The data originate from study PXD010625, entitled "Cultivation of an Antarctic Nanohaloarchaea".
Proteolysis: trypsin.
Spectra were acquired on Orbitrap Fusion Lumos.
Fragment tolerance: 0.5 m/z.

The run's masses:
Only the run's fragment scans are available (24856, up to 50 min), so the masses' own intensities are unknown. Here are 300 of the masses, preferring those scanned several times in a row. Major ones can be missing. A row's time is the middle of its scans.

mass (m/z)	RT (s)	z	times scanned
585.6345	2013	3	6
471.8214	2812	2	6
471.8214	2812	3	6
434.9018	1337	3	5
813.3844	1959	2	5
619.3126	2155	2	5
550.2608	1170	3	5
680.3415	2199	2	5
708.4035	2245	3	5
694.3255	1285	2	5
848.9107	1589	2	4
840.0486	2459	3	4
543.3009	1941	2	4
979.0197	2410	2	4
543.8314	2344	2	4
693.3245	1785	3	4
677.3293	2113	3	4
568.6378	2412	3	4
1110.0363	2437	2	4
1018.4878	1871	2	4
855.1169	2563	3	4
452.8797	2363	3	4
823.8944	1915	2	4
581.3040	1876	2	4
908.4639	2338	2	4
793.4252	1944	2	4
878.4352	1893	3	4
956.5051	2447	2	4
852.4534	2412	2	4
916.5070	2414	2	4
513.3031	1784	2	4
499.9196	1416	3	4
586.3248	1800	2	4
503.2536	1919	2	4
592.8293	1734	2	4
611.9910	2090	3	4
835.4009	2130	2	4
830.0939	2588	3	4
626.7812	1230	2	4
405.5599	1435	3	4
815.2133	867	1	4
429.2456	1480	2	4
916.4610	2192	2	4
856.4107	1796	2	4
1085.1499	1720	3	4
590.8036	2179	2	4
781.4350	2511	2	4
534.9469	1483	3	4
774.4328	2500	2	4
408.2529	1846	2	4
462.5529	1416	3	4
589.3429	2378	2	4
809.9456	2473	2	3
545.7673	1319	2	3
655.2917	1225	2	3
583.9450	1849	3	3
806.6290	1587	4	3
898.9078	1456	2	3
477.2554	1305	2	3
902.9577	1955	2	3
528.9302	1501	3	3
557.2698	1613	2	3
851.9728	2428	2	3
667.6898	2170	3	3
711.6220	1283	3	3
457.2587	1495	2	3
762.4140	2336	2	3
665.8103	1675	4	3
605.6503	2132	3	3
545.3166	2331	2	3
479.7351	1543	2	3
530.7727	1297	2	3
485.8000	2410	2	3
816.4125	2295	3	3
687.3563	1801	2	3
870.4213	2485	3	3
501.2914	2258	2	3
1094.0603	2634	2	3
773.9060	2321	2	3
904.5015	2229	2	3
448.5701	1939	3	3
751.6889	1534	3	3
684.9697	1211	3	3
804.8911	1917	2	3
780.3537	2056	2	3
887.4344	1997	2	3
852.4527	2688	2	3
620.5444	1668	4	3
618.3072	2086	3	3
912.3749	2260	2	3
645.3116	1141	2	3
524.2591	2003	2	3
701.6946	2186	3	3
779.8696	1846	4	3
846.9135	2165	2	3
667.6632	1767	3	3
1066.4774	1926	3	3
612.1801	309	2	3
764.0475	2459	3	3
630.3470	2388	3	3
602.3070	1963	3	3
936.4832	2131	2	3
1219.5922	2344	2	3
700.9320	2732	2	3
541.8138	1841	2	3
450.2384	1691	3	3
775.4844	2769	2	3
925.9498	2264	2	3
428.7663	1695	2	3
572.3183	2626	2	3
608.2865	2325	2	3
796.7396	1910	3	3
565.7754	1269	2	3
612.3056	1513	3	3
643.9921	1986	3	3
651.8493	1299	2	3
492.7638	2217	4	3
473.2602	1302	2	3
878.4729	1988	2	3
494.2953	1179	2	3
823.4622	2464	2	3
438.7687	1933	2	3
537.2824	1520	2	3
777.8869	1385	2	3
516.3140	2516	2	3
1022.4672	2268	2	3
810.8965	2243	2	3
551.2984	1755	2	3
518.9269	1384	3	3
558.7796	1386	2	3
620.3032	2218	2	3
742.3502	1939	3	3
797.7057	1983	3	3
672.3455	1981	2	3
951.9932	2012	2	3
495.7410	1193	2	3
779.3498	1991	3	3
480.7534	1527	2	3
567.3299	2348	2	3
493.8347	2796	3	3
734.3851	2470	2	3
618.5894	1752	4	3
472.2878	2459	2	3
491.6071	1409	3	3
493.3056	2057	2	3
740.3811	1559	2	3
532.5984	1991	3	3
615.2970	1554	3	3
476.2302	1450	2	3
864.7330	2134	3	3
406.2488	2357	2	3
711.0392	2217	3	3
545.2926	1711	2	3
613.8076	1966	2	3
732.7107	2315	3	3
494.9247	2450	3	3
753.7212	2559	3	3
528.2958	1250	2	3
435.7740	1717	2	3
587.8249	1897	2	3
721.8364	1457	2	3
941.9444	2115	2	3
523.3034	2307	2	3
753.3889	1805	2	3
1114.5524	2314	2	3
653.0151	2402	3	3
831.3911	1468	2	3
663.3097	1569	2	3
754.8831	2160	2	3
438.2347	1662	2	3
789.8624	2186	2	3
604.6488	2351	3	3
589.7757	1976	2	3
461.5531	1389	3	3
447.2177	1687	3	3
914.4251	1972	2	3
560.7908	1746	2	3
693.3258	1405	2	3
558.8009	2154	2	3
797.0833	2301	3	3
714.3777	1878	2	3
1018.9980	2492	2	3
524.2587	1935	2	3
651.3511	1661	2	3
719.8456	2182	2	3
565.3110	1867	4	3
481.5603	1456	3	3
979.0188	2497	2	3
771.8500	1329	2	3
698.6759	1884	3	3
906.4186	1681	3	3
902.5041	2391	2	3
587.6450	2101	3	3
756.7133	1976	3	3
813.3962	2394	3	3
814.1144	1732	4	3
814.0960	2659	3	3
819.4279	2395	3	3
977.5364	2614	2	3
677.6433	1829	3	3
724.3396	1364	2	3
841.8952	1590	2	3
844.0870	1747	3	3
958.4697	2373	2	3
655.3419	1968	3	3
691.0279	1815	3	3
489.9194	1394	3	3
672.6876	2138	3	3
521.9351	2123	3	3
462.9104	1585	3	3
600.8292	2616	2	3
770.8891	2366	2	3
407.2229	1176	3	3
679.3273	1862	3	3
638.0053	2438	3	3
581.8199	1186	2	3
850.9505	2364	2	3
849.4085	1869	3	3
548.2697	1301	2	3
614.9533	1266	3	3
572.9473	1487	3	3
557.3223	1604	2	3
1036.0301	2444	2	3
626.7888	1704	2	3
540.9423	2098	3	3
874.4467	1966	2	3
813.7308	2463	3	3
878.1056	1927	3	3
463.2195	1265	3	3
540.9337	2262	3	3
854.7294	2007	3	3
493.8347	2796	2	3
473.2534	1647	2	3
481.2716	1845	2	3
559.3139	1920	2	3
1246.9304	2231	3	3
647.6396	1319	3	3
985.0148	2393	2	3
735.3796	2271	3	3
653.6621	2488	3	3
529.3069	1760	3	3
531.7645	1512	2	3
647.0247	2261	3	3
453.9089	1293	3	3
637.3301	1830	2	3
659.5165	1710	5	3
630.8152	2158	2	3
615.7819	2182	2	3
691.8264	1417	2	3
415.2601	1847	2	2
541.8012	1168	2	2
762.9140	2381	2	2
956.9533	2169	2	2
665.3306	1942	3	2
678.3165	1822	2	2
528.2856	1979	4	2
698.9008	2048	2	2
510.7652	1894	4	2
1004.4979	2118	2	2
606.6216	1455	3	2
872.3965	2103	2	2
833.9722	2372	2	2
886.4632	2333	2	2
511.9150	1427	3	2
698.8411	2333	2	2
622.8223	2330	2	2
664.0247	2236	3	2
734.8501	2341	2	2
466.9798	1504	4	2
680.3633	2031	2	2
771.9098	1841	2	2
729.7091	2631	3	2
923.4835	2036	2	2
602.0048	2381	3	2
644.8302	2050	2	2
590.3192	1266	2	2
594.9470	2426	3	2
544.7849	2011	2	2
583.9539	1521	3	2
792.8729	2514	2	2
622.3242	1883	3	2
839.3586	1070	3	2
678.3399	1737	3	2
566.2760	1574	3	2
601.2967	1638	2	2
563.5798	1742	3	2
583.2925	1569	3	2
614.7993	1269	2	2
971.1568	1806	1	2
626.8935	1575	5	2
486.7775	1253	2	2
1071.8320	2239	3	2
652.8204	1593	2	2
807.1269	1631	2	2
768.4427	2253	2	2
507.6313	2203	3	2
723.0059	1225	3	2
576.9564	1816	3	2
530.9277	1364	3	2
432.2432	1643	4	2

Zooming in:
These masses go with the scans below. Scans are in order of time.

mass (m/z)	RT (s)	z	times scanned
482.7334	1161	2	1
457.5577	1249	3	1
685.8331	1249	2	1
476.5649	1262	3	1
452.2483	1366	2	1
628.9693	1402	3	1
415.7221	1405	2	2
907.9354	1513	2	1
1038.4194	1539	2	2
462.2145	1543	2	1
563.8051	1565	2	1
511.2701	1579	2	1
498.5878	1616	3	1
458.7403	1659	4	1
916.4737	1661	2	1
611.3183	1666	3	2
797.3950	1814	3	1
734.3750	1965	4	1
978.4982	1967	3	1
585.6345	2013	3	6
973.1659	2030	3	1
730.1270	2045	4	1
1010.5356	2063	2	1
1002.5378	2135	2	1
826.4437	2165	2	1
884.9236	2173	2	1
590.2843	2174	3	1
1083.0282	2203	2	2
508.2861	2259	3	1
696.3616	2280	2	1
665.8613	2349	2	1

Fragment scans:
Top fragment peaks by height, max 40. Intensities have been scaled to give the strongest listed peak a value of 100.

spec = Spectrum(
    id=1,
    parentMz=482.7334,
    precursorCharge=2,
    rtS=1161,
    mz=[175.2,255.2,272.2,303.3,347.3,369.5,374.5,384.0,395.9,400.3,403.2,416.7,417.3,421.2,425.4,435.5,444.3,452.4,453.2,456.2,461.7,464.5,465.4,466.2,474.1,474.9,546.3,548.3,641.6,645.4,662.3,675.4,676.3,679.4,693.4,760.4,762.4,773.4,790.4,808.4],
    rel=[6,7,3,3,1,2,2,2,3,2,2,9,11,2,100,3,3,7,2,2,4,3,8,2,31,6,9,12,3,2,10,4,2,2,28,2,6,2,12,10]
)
Fragment annotation:
y1 +R 175.2
y2 +Q 303.3
y3 +N 417.3
y4 +E 546.3
y5 +F 693.4
y6++ +R 425.4
b2 +DR 272.2
b4 +FE 548.3
b5 +N 662.3
b6 +Q 790.4
y5-H2O 675.4
b2-NH3 255.2
b5-NH3 645.4
b6-NH3 773.4
a6 762.4
precursor-H2O++ 474.1
Assignment: DRFENQR
Est. probability: 0.99

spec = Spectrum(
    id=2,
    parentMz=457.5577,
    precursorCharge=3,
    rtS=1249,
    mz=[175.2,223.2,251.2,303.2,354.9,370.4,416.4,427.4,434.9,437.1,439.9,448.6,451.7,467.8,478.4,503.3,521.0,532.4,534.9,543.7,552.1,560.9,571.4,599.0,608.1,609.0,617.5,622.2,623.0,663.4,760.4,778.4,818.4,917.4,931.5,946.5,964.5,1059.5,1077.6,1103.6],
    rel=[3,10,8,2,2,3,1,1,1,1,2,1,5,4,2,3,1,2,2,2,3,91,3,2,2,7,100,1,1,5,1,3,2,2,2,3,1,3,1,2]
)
Fragment annotation:
y1 +R 175.2
y4 +SLQ 503.3
y5 +C(cam) 663.4
y6 +D 778.4
y7++ +R 467.8
y8++ +E 532.4
y9++ +G 560.9
y10++ +L 617.5
b2 +HL 251.2
b9++ 534.9
b10++ +Q 599.0
y7-NH3 917.4
a2 223.2
precursor-H2O+++ 451.7
Assignment: HLGERDC(cam)SLQR
Est. probability: 0.99

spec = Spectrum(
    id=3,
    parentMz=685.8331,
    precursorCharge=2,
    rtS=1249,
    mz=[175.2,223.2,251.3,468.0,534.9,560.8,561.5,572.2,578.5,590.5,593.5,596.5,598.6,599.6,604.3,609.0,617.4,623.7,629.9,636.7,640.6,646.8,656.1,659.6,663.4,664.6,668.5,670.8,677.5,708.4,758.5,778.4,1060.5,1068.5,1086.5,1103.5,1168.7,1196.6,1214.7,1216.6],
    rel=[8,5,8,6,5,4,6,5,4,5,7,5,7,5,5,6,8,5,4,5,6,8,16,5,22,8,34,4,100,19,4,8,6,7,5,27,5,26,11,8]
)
The same neutral mass as scan 2, in a different charge state and at about the same time. Recurring here: scan 2's b2, y1, y5, y6, y7++, y9++ and y10++.
Fragment annotation:
y1 +R 175.2
y5 663.4
y6 +D 778.4
y7++ +R 468.0
y9++ +GE 560.8
y10++ +L 617.4
b2 +HL 251.3
b5 +GER 593.5
b6 +D 708.4
b9 +C(cam)SL 1068.5
b10 +Q 1196.6
y9-NH3 1103.5
y10-NH3 1216.6
a2 223.2
a10 1168.7
Assignment: HLGERDC(cam)SLQR
Est. probability: 0.99

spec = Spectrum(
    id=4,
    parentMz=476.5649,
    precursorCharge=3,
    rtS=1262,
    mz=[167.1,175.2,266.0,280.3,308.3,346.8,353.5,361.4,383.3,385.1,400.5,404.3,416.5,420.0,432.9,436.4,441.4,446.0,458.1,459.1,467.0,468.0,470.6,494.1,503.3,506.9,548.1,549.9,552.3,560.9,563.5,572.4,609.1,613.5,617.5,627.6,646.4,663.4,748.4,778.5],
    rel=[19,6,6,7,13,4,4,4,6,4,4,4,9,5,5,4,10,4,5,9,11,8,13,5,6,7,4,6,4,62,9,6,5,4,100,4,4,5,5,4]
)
Relative to scan 3, the neutral mass is about 57.02 Da heavier. Shared peaks include scan 3's y1, y5, y6, y9++ and y10++. Shifted by that mass: scan 3's b2 to 308.3.
Fragment annotation:
y1 +R 175.2
y3 +LQ 416.5
y4 +S 503.3
y5 +C(cam) 663.4
y6 +D 778.5
y9++ +GER 560.9
y10++ +L 617.5
b2 +H(cam)L 308.3
b6++ 383.3
b8++ +C(cam)S 506.9
b9++ +L 563.5
y7-H2O++ 459.1
b6-NH3 748.4
a1 167.1
a2 280.3
precursor-H2O+++ 470.6
Assignment: H(cam)LGERDC(cam)SLQR
Est. probability: 0.60
Not ruled out: (cam)-HLGERDC(cam)SLQR - 0.25

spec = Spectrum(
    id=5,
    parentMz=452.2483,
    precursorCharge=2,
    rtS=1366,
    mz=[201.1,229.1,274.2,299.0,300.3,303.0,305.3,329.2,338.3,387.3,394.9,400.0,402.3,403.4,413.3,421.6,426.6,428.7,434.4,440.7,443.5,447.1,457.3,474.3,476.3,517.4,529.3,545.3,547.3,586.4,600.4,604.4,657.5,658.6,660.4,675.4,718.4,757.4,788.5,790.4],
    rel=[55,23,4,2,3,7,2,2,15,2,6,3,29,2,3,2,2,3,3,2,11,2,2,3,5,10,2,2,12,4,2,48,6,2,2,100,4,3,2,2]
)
Fragment annotation:
y3 +VRK 402.3
y4 +D 517.4
y5 +S 604.4
y6 +A 675.4
y6++ 338.3
y7 +L 788.5
y7++ 394.9
b2 +DL 229.1
b3 +A 300.3
b4 +S 387.3
b7 +DVR 757.4
y5-H2O 586.4
a2 201.1
precursor-H2O++ 443.5
y3 13C 403.4
Assignment: DLASDVRK
Est. probability: 0.99

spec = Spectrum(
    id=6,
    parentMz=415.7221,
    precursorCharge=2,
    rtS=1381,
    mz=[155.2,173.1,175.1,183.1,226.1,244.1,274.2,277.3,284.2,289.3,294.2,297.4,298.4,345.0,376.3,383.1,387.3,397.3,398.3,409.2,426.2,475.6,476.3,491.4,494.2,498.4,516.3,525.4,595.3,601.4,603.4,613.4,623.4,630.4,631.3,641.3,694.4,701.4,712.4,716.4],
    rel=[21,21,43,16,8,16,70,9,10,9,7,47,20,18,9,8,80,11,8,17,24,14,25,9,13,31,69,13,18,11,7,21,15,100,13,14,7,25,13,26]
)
Fragment annotation:
y1 +R 175.1
y2 +V 274.2
y3 +L 387.3
y4 +E 516.3
y5 +N 630.4
y6 +A 701.4
y5-NH3 613.4
b2-H2O 183.1
b4-H2O 426.2
a2 173.1
y5 13C 631.3
Assignment: EANELVR
Est. probability: 0.98

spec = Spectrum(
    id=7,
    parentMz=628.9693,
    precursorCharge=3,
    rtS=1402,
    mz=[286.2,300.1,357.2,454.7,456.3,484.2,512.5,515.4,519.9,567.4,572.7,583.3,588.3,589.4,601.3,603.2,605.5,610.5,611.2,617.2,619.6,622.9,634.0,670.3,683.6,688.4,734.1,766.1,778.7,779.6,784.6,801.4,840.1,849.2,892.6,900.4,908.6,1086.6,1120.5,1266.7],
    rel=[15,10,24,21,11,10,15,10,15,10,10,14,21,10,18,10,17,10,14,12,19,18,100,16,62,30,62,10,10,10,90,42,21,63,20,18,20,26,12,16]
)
Fragment annotation:
y8 908.6
y9++ +N(deam) 512.5
y11++ +GE 605.5
y12 +G 1266.7
y12++ 634.0
y13++ +V 683.6
y13+++ 456.3
y14++ +T 734.1
y15++ +T 784.6
y16++ +E 849.2
y17++ +S 892.6
y5-NH3 515.4
y16-H2O++ 840.1
b6-H2O 601.3
b3-H2O or y3-NH3 300.1
Assignment: TSETTVGGEN(deam)GRYQSAVK
Est. probability: 0.98

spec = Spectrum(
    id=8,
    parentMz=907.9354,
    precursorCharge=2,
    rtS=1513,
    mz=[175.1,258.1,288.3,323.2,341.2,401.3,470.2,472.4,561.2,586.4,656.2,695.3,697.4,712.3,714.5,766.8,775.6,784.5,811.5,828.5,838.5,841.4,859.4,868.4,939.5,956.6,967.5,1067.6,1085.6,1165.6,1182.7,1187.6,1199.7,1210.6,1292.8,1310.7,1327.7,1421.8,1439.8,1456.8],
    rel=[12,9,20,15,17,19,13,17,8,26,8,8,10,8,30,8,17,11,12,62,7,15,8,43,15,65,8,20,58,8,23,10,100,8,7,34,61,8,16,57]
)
Fragment annotation:
y1 +R 175.1
y2 +L 288.3
y3 +I 401.3
y4 +A 472.4
y5 +N 586.4
y6 +Q 714.5
y7 +N 828.5
y8 +Q 956.6
y9 +E 1085.6
y10 +N 1199.7
y11 +Q 1327.7
y12 +E 1456.8
b7 859.4
y6-NH3 697.4
y7-NH3 811.5
y8-NH3 939.5
y9-H2O 1067.6
y10-NH3 1182.7
y11-NH3 1310.7
y12-NH3 1439.8
b3-H2O 341.2
b4-H2O 470.2
b6-H2O 712.3
b7-H2O 841.4
Assignment: ETQEQNEQNQNAILR
Est. probability: 0.99

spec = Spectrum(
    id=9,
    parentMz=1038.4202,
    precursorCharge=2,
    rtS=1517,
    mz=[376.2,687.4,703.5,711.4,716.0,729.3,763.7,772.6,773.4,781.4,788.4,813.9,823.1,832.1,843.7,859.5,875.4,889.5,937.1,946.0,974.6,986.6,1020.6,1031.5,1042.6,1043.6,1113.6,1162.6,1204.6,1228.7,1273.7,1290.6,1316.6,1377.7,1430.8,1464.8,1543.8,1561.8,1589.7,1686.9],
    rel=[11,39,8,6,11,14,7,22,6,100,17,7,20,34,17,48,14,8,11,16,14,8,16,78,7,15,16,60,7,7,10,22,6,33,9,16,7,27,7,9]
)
Fragment annotation:
y10 1042.6
y11 +A 1113.6
y12 +D 1228.7
y14 +DS 1430.8
y14++ 716.0
y17++ +PGT 843.7
Assignment: DGESPGTDSDAGPDSGPDIER at M+2
Est. probability: 0.70

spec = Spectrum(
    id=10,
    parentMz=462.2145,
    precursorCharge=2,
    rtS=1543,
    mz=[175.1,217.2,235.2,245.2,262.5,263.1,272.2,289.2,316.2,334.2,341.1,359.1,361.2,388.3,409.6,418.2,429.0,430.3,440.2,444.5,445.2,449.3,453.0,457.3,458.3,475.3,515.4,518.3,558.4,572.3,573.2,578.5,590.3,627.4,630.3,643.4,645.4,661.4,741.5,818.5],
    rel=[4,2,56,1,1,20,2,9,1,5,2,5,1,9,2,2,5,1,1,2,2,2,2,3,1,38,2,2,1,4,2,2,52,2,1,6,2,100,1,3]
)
Fragment annotation:
y1 +R 175.1
y3 +GG 289.2
y4 +V 388.3
y5 +S 475.3
y6 +D 590.3
y7 +A 661.4
b2 +DF 263.1
b3 +A 334.2
b4 +D 449.3
y3-NH3 272.2
y5-H2O 457.3
y6-H2O 572.3
y7-H2O 643.4
a2 235.2
y6-H2O 13C 573.2
Assignment: DFADSVGGR
Est. probability: 0.99

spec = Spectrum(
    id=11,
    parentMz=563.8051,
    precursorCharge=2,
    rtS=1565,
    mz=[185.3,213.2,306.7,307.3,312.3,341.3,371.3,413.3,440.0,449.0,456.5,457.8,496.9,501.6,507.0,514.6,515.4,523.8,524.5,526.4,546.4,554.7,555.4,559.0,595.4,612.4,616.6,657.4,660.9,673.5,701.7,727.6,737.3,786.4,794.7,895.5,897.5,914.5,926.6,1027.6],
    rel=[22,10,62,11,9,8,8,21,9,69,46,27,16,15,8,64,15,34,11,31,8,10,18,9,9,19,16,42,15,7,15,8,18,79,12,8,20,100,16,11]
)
Fragment annotation:
y2 +HR 312.3
y3 +T 413.3
y4 +I 526.4
y5 +M 657.4
y6 +E 786.4
y7 +Q 914.5
y7++ 457.8
y8 +L 1027.6
y8++ 514.6
b2 +VL 213.2
b3 +Q 341.3
y7-NH3 897.5
a2 185.3
precursor-H2O++ 554.7
Assignment: VLQEMITHR
Est. probability: 0.99

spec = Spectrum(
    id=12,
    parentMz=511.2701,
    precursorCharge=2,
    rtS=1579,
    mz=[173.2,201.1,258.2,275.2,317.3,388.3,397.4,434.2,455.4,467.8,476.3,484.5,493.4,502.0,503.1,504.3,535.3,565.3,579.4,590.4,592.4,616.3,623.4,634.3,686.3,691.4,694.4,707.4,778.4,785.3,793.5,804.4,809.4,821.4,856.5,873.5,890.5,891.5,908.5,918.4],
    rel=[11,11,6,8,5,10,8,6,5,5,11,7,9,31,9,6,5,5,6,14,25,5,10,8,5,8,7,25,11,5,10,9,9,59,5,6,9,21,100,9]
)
Fragment annotation:
y2 +QK 275.2
y3 +I 388.3
y4 +F 535.3
y5 +G 592.4
y6 +D 707.4
y7 +N 821.4
y8 +S 908.5
b2 +LS 201.1
b6 634.3
y2-NH3 258.2
y7-NH3 804.4
y8-H2O 890.5
y8-NH3 891.5
b6-H2O 616.3
a2 173.2
precursor-H2O++ 502.0
Assignment: LSNDGFIQK
Est. probability: 0.99

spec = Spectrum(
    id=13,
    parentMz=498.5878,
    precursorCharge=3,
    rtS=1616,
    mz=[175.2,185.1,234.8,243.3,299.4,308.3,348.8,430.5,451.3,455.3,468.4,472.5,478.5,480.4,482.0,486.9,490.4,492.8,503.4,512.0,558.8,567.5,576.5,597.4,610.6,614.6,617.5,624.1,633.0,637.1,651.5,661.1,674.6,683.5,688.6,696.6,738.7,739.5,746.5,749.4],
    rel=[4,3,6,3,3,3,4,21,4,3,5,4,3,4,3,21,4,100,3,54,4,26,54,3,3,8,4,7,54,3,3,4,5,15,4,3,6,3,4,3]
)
Fragment annotation:
y1 +R 175.2
y3 +HR 468.4
y4 +E 597.4
y5 +V 696.6
y5++ 348.8
y6++ +Y 430.5
y7++ +Y 512.0
y8++ +E 576.5
y9++ +L 633.0
y10++ +T 683.5
b4 472.5
y8-H2O++ 567.5
b4-NH3 455.3
precursor-H2O+++ 492.8
Assignment: QTLEYYVEHRR
Est. probability: 0.99

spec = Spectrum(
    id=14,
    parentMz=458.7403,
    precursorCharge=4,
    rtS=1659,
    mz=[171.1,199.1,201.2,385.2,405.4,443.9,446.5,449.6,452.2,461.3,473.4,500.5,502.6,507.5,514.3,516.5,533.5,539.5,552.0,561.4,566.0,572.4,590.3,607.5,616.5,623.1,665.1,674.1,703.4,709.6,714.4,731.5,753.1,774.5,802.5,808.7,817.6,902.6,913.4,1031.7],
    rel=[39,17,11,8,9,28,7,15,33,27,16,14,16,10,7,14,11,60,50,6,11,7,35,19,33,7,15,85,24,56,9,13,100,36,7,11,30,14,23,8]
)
Fragment annotation:
y4 461.3
y5 +E 590.3
y6 +L 703.4
y7 +A 774.5
y8 +K 902.6
y8++ 452.2
y9 +E 1031.7
y9++ 516.5
y10++ +A 552.0
y11++ +E 616.5
y12++ +D 674.1
y12+++ 449.6
y13++ +A 709.6
y13+++ 473.4
y14++ +S 753.1
y14+++ 502.6
y15++ +E 817.6
b2 +VV 199.1
y5-H2O 572.4
y9-H2O++ 507.5
y11-H2O++ 607.5
y12-H2O++ 665.1
y15-H2O++ 808.7
a2 171.1
Assignment: VVESADEAEKALESAKR
Est. probability: 0.99

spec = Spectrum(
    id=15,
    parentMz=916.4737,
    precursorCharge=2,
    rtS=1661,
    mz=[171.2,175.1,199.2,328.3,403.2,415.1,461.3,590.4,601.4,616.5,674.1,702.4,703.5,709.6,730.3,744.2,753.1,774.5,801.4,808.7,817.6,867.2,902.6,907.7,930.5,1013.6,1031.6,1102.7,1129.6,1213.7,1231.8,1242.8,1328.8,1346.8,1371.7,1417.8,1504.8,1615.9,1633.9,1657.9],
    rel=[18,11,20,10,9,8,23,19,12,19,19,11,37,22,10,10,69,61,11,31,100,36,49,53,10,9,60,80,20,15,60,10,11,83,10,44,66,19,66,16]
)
Same neutral mass as scan 14, at another charge and at about the same time. The peaks in common include that scan's y7, y8, y9, y11++, y12++, y13++, y14++ and y15++.
Fragment annotation:
y1 +R 175.1
y4 +SAK 461.3
y5 +E 590.4
y6 +L 703.5
y7 +A 774.5
y8 +K 902.6
y9 +E 1031.6
y10 +A 1102.7
y11 +E 1231.8
y11++ 616.5
y12 +D 1346.8
y12++ 674.1
y13 +A 1417.8
y13++ 709.6
y14 +S 1504.8
y14++ 753.1
y15 +E 1633.9
y15++ 817.6
y16++ +V 867.2
b2 +VV 199.2
b3 +E 328.3
b4 +S 415.1
b6 +AD 601.4
b7 +E 730.3
b8 +A 801.4
b9 +E 930.5
b11 +KA 1129.6
b12 +L 1242.8
b13 +E 1371.7
b16 +SAK 1657.9
y9-H2O 1013.6
y11-H2O 1213.7
y12-H2O 1328.8
y14-H2O++ 744.2
y15-H2O 1615.9
y15-H2O++ 808.7
a2 171.2
a7 702.4
precursor-H2O++ 907.7
Assignment: VVESADEAEKALESAKR
Est. probability: 0.99

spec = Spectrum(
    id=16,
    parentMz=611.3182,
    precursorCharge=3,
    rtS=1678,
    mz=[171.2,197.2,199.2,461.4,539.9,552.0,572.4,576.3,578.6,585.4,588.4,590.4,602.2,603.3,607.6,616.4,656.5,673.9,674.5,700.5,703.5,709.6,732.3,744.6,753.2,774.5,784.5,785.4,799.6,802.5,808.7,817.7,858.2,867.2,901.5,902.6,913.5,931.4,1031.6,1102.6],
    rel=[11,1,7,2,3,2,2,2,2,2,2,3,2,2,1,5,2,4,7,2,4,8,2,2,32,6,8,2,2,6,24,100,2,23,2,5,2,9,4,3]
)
The same neutral mass as scan 15, in a different charge state and at about the same time. Recurring here: that scan's y9, y10, y11++, y12++, y13++, y14++, y15++ and y16++.
Fragment annotation:
y4 461.4
y5 +E 590.4
y6 +L 703.5
y7 +A 774.5
y8 +K 902.6
y9 +E 1031.6
y10 +A 1102.6
y11++ +E 616.4
y12++ +D 673.9
y13++ +A 709.6
y14++ +S 753.2
y15++ +E 817.7
y16++ +V 867.2
y16+++ 578.6
b2 +VV 199.2
y15-H2O++ 808.7
y16-H2O++ 858.2
a2 171.2
Assignment: VVESADEAEKALESAKR
Est. probability: 0.99

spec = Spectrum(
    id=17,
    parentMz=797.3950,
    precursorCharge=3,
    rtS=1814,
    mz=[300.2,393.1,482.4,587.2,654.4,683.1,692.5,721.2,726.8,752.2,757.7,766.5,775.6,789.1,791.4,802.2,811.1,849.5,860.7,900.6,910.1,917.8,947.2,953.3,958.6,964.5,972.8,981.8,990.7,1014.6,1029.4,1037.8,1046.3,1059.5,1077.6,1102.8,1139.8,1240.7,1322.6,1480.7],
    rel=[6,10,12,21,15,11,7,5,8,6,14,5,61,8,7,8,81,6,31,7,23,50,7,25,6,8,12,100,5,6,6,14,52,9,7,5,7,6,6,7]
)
Fragment annotation: no ion series assigned
Assignment: unidentified

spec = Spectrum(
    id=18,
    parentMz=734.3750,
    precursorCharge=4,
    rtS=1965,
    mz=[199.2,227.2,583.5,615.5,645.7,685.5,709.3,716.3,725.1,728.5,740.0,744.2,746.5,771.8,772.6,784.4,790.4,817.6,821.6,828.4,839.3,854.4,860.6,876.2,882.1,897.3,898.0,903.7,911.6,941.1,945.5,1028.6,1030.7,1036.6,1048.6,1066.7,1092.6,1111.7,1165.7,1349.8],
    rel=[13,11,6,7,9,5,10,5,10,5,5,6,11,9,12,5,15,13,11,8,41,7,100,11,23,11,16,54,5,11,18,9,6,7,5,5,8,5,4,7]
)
Fragment annotation:
y7 746.5
y8 +A 817.6
y10 +GA 945.5
y11 +M(ox) 1092.6
y12++ +H 615.5
y15++ +PSE 771.8
y16++ +V 821.6
y20+++ 709.3
y22+++ +QD 790.4
y26+++ 941.1
b2 +LL 227.2
y7-H2O 728.5
y21-H2O++ 1111.7
y25-H2O+++ 897.3
a2 199.2
a9 1036.6
Assignment: LLEPIQDVRIDVPSEHM(ox)GAASGEIQGR at M+1
Est. probability: 0.90

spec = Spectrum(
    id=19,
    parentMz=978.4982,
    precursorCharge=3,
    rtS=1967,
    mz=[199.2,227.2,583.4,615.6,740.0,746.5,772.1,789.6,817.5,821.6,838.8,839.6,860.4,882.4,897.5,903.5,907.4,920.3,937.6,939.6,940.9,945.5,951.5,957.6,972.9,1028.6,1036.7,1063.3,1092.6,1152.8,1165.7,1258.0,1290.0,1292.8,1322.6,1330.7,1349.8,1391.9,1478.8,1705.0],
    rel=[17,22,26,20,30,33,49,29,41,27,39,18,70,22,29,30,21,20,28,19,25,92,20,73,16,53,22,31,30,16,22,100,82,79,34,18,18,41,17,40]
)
Fragment annotation:
y7 746.5
y8 +A 817.5
y10 +GA 945.5
y11 +M(ox) 1092.6
y12++ +H 615.6
y15++ +PSE 772.1
y16++ +V 821.6
y20++ 1063.3
y24++ 1290.0
y24+++ 860.4
y25+++ +E 903.5
y26+++ +L 940.9
b2 +LL 227.2
b11 1292.8
b12 +V 1391.9
b15 +PSE 1705.0
a2 199.2
a9 1036.7
y25-H2O+++ or y25-NH3+++ 897.5
precursor-H2O+++ 972.9
Assignment: LLEPIQDVRIDVPSEHM(ox)GAASGEIQGR
Est. probability: 0.90

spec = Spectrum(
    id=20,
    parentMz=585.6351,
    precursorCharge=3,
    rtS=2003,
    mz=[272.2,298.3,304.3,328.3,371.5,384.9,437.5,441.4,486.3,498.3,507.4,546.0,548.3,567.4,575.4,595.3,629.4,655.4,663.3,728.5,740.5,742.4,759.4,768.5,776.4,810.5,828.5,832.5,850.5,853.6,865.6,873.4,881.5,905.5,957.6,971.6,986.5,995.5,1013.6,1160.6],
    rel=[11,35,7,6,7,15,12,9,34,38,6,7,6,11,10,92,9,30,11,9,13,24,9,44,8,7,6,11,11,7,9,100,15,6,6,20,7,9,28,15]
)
Fragment annotation:
y2 +PR 272.2
y4 +PE 498.3
y5 +P 595.3
y5++ 298.3
y6 +F 742.4
y7 +Y 905.5
y11++ 663.3
b8 850.5
b9 +Y 1013.6
b9++ 507.4
b10 +F 1160.6
b11++ +P 629.4
b5-H2O 575.4
b8-H2O 832.5
b9-H2O 995.5
Assignment: GKPFYVGTYFPPEPR
Est. probability: 0.90

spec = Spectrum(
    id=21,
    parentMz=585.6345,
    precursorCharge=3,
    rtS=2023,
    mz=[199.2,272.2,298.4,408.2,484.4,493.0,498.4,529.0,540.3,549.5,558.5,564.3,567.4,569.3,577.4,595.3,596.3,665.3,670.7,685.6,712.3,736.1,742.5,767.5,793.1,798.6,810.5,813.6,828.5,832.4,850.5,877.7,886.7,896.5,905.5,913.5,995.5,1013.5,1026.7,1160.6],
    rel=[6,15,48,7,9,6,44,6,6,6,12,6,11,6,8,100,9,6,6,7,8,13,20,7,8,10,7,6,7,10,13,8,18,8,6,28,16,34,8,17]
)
Same precursor as scan 20 and at about the same time. Shared peaks include that scan's b9, b10, y2, y4, y5, y5++, y6 and y7.
Fragment annotation:
y2 +PR 272.2
y4 +PE 498.4
y5 +P 595.3
y5++ 298.4
y6 +F 742.5
y7 +Y 905.5
b8 850.5
b9 +Y 1013.5
b10 +F 1160.6
y5-H2O 577.4
b8-H2O 832.4
b9-H2O 995.5
y5 13C 596.3
Assignment: GKPFYVGTYFPPEPR
Est. probability: 0.90

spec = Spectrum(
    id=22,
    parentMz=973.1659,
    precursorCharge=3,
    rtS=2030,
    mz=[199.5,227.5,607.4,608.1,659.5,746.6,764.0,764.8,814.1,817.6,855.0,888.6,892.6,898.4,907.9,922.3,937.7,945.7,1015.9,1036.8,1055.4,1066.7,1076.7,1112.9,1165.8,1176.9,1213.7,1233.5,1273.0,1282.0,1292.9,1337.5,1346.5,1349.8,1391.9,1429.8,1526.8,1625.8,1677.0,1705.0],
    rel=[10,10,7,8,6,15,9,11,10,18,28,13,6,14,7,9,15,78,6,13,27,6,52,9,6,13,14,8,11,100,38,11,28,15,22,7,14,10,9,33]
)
Compared with scan 19, the neutral mass is about 16.00 Da lighter. Recurring here: that scan's b11, b12, b15, y7, y8 and y10. Moved by the same mass, divided by the ion's charge: that scan's y11 to 1076.7, y12++ to 607.4, y15++ to 764.0, y20++ to 1055.4, y24++ to 1282.0.
Fragment annotation:
y6 659.5
y7 +S 746.6
y8 +A 817.6
y9 +A 888.6
y10 +G 945.7
y11 +M 1076.7
y12 +H 1213.7
y12++ 607.4
y14 +SE 1429.8
y15 +P 1526.8
y15++ 764.0
y16 +V 1625.8
y20++ 1055.4
y21++ +D 1112.9
y22++ +Q 1176.9
y23++ +I 1233.5
y24++ +P 1282.0
y24+++ 855.0
y25++ +E 1346.5
b11 1292.9
b12 +V 1391.9
b15 +PSE 1705.0
b18++ +HMG 1015.9
y24-H2O++ 1273.0
y25-H2O++ 1337.5
a2 199.5
a9 1036.8
b2 or b4++ 227.5
Assignment: LLEPIQDVRIDVPSEHMGAASGEIQGR
Est. probability: 0.99

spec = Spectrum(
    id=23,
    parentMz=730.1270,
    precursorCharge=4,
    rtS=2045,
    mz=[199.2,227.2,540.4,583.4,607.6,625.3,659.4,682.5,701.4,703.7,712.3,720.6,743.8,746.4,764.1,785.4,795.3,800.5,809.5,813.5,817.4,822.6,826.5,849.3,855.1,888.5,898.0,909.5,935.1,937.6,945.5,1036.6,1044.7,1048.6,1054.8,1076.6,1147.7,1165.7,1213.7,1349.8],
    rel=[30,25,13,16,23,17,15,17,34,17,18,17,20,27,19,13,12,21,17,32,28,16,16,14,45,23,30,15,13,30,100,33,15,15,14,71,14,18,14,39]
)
Same neutral mass as scan 22, at another charge and at about the same time. Recurring here: that scan's y8, y9, y10, y11, y12, y12++, y15++ and y24+++.
Fragment annotation:
y6 659.4
y7 +S 746.4
y8 +A 817.4
y9 +A 888.5
y10 +G 945.5
y11 +M 1076.6
y12 +H 1213.7
y12++ 607.6
y15++ +PSE 764.1
y16++ +V 813.5
y20+++ 703.7
y23+++ +IQD 822.6
y24+++ +P 855.1
y25+++ +E 898.0
b2 +LL 227.2
b7 809.5
b19+++ 701.4
y8-NH3 800.5
a2 199.2
a9 1036.6
Assignment: LLEPIQDVRIDVPSEHMGAASGEIQGR
Est. probability: 0.99

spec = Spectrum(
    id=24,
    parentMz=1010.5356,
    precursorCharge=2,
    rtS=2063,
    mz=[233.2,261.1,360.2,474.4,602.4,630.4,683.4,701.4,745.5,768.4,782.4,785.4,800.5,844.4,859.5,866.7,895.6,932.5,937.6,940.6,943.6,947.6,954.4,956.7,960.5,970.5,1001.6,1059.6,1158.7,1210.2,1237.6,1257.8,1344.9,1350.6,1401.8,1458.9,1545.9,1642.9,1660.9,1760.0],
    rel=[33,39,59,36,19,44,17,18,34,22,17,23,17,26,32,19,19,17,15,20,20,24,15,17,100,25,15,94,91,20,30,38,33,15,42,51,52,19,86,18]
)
Fragment annotation:
y4 474.4
y6 +GV 630.4
y7 +D 745.5
y8 +N 859.5
y9 +T 960.5
y10 +V 1059.6
y11 +V 1158.7
y12 +V 1257.8
y13 +S 1344.9
y14 +G 1401.8
y14++ 701.4
y15 +G 1458.9
y16 +S 1545.9
y17 +D 1660.9
y18 +V 1760.0
b2 +M(ox)L 261.1
b3 +V 360.2
y17-H2O 1642.9
b9-H2O 844.4
a2 233.2
y9-NH3 or b10-H2O 943.6
precursor-H2O++ 1001.6
Assignment: M(ox)LVDSGGSVVVTNDGVTILK
Est. probability: 0.99

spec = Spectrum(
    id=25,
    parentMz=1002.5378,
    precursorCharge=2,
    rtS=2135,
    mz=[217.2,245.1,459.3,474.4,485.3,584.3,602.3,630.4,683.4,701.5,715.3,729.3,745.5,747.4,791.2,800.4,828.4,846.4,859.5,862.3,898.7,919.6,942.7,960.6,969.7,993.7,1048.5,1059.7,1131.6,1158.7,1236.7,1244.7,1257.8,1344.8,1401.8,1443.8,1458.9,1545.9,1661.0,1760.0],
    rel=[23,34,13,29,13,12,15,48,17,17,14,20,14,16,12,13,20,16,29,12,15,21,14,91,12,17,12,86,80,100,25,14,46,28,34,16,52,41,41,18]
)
Compared with scan 24, this peptide measures about 16.00 Da lighter. Shared peaks include that scan's y12, y13, y14, y14++, y15, y16, y17 and y18. Shifted by that mass: that scan's b2 to 245.1.
Fragment annotation:
y4 474.4
y6 +GV 630.4
y7 +D 745.5
y8 +N 859.5
y9 +T 960.6
y10 +V 1059.7
y11 +V 1158.7
y12 +V 1257.8
y13 +S 1344.8
y14 +G 1401.8
y14++ 701.5
y15 +G 1458.9
y16 +S 1545.9
y17 +D 1661.0
y18 +V 1760.0
b2 +ML 245.1
b4 +VD 459.3
b8 747.4
b9 +V 846.4
b8-H2O 729.3
b9-H2O 828.4
a2 217.2
precursor-H2O++ 993.7
Assignment: MLVDSGGSVVVTNDGVTILK
Est. probability: 0.99

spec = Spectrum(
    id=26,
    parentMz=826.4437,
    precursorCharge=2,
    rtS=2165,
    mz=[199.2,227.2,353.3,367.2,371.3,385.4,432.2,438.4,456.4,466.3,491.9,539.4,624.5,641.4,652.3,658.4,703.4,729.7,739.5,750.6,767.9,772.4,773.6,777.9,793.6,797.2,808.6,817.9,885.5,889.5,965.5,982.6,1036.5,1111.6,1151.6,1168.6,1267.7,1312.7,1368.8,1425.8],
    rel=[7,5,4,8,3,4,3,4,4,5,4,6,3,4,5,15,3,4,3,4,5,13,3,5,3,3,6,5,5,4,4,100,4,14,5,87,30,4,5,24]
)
Fragment annotation:
y3 +AWR 432.2
y5 +PE 658.4
y6 +N 772.4
y7 +I 885.5
y8 +P 982.6
y8++ 491.9
y9 +E 1111.6
y10 +G 1168.6
y11 +V 1267.7
y12 +T 1368.8
y13 +G 1425.8
b2 +LL 227.2
b4 +GT 385.4
y5-NH3 641.4
y8-NH3 965.5
y10-NH3 1151.6
b4-H2O 367.2
b5-H2O 466.3
b7-H2O 652.3
a2 199.2
a5 456.4
y6 13C 773.6
Assignment: LLGTVGEPINPEAWR
Est. probability: 0.99

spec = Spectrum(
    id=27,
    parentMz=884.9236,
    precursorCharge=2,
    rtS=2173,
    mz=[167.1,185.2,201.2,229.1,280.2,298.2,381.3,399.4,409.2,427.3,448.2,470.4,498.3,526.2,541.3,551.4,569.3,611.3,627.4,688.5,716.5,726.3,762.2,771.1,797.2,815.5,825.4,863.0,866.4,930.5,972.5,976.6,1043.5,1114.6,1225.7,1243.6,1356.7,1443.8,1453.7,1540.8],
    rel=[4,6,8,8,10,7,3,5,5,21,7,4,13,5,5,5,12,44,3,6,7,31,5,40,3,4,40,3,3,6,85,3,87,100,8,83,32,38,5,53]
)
Fragment annotation:
y4 448.2
y5 +Y 611.3
y6 +D 726.3
y7 +V 825.4
y8 +F 972.5
y9 +A 1043.5
y10 +A 1114.6
y11 +E 1243.6
y12 +L 1356.7
y13 +S 1443.8
y14 +P 1540.8
y14++ 771.1
b2 +VE 229.1
b5 +PSL 526.2
y11-H2O 1225.7
a2 201.2
a3 298.2
a5 498.3
a6 627.4
Assignment: VEPSLEAAFVDYGSER
Est. probability: 0.99

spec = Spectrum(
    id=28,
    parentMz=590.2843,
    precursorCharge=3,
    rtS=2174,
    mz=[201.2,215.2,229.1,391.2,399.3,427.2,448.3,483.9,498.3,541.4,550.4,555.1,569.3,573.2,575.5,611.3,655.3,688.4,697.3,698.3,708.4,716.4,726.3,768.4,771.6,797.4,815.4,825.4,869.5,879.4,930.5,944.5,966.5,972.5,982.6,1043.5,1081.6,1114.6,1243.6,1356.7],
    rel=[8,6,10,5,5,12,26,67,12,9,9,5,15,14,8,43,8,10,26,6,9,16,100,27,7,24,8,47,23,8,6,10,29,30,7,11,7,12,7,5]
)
Same neutral mass as scan 27, in a different charge state and at about the same time. Recurring here: scan 27's y4, y5, y6, y7, y8, y10, y11 and y12.
Fragment annotation:
y3 +SER 391.2
y4 +G 448.3
y5 +Y 611.3
y6 +D 726.3
y7 +V 825.4
y8 +F 972.5
y10 +AA 1114.6
y11 +E 1243.6
y12 +L 1356.7
b2 +VE 229.1
b6 655.3
b8 +AA 797.4
b8++ 399.3
b9 +F 944.5
a2 201.2
a5 498.3
b7-H2O or y6-H2O 708.4
y9 or b10 1043.5
Assignment: VEPSLEAAFVDYGSER
Est. probability: 0.99

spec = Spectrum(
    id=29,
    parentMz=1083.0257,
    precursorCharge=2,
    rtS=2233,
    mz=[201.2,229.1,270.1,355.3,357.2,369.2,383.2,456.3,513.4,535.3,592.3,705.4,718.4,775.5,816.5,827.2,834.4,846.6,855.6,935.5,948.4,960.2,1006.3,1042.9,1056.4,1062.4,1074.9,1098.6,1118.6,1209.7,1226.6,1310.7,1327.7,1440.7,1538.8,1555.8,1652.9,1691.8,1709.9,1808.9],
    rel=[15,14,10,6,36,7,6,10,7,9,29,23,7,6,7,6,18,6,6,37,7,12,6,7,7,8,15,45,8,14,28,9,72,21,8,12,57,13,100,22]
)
Fragment annotation:
y5 535.3
y6 +G 592.3
y7 +L 705.4
y8 +E 834.4
y9 +T 935.5
y10 +Y 1098.6
y11 +Q 1226.6
y12 +T 1327.7
y13 +I 1440.7
y14 +D 1555.8
y15 +P 1652.9
y15++ 827.2
y16 +G 1709.9
y16++ 855.6
y17 +V 1808.9
b2 +DL 229.1
b3 +Q 357.2
b4 +V 456.3
b5 +G 513.4
y8-H2O 816.5
y11-NH3 1209.7
y12-NH3 1310.7
y14-NH3 1538.8
y16-H2O 1691.8
y16-H2O++ 846.6
y18-H2O++ 960.2
a2 or y2-NH3 201.2
precursor-NH3++ 1074.9
Assignment: DLQVGPDITQYTELGGEMAK
Est. probability: 0.99

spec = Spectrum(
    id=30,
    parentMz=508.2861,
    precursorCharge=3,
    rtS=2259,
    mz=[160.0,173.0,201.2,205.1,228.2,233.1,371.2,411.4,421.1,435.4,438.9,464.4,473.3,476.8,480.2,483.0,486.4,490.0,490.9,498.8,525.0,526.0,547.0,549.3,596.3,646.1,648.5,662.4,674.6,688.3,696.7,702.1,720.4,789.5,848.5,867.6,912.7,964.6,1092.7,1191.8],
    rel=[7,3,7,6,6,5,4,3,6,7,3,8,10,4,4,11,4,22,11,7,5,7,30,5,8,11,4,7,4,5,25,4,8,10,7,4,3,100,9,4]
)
Fragment annotation:
y3 +FLR 435.4
y6 +GDL 720.4
y7 +F 867.6
y8 +P 964.6
y8++ 483.0
y9 +K 1092.7
y9++ 547.0
y10 +V 1191.8
y10++ 596.3
y11++ +V 646.1
y12++ +T 696.7
b2 +MT 233.1
a2 205.1
Assignment: MTVVKPFGDLFLR
Est. probability: 0.99

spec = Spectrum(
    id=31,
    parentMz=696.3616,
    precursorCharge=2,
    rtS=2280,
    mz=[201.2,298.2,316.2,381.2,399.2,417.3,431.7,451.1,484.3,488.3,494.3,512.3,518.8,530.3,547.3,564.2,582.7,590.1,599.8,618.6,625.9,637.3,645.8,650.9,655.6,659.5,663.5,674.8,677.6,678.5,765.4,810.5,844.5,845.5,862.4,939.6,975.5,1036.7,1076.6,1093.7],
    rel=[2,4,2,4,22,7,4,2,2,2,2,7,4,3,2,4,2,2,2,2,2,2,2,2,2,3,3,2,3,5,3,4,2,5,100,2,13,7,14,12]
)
Fragment annotation:
y5 678.5
y6 +S 765.4
y7 +P 862.4
y7++ 431.7
y8 +I 975.5
y9 +T 1076.6
b3 +DSL 316.2
b4 +T 417.3
b5 +I 530.3
y7-H2O 844.5
y7-NH3 845.5
b3-H2O 298.2
b4-H2O 399.2
b5-H2O 512.3
Assignment: DSLTIPSFLENR
Est. probability: 0.90

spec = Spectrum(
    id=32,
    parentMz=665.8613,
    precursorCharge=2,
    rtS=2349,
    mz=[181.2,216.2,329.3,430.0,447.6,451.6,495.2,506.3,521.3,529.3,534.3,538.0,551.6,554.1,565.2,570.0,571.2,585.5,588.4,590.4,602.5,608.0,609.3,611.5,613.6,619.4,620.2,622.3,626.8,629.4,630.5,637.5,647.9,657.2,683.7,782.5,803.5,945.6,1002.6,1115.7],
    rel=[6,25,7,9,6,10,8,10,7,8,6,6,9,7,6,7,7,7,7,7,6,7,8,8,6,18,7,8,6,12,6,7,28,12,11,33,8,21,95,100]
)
Fragment annotation:
y4 506.3
y5 +L 619.4
y6 +Y 782.5
y7 +Y 945.6
y8 +G 1002.6
y9 +L 1115.7
y10++ +Q 622.3
b2 +SQ 216.2
b3 +L 329.3
y5-NH3 602.5
a5 521.3
precursor-H2O++ 657.2
y5 13C 620.2
Assignment: SQLGYYLFAIR
Est. probability: 0.99

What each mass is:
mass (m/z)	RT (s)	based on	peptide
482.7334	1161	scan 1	DRFENQR
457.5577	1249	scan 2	HLGERDC(cam)SLQR
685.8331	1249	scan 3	HLGERDC(cam)SLQR
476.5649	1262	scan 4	H(cam)LGERDC(cam)SLQR (site uncertain)
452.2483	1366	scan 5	DLASDVRK
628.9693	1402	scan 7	TSETTVGGEN(deam)GRYQSAVK
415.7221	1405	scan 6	EANELVR
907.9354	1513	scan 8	ETQEQNEQNQNAILR
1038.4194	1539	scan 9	DGESPGTDSDAGPDSGPDIER at M+2 (uncertain)
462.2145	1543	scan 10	DFADSVGGR
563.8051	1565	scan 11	VLQEMITHR
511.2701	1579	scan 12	LSNDGFIQK
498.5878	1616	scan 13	QTLEYYVEHRR
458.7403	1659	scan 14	VVESADEAEKALESAKR
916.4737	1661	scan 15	VVESADEAEKALESAKR
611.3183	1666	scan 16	VVESADEAEKALESAKR
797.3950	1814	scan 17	unknown
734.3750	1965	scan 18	LLEPIQDVRIDVPSEHM(ox)GAASGEIQGR at M+1
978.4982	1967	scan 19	LLEPIQDVRIDVPSEHM(ox)GAASGEIQGR
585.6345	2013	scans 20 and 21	GKPFYVGTYFPPEPR
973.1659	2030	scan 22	LLEPIQDVRIDVPSEHMGAASGEIQGR
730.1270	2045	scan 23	LLEPIQDVRIDVPSEHMGAASGEIQGR
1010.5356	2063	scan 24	M(ox)LVDSGGSVVVTNDGVTILK
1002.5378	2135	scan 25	MLVDSGGSVVVTNDGVTILK
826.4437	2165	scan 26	LLGTVGEPINPEAWR
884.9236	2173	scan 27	VEPSLEAAFVDYGSER
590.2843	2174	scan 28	VEPSLEAAFVDYGSER
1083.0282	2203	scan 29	DLQVGPDITQYTELGGEMAK
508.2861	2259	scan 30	MTVVKPFGDLFLR
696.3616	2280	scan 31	DSLTIPSFLENR
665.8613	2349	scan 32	SQLGYYLFAIR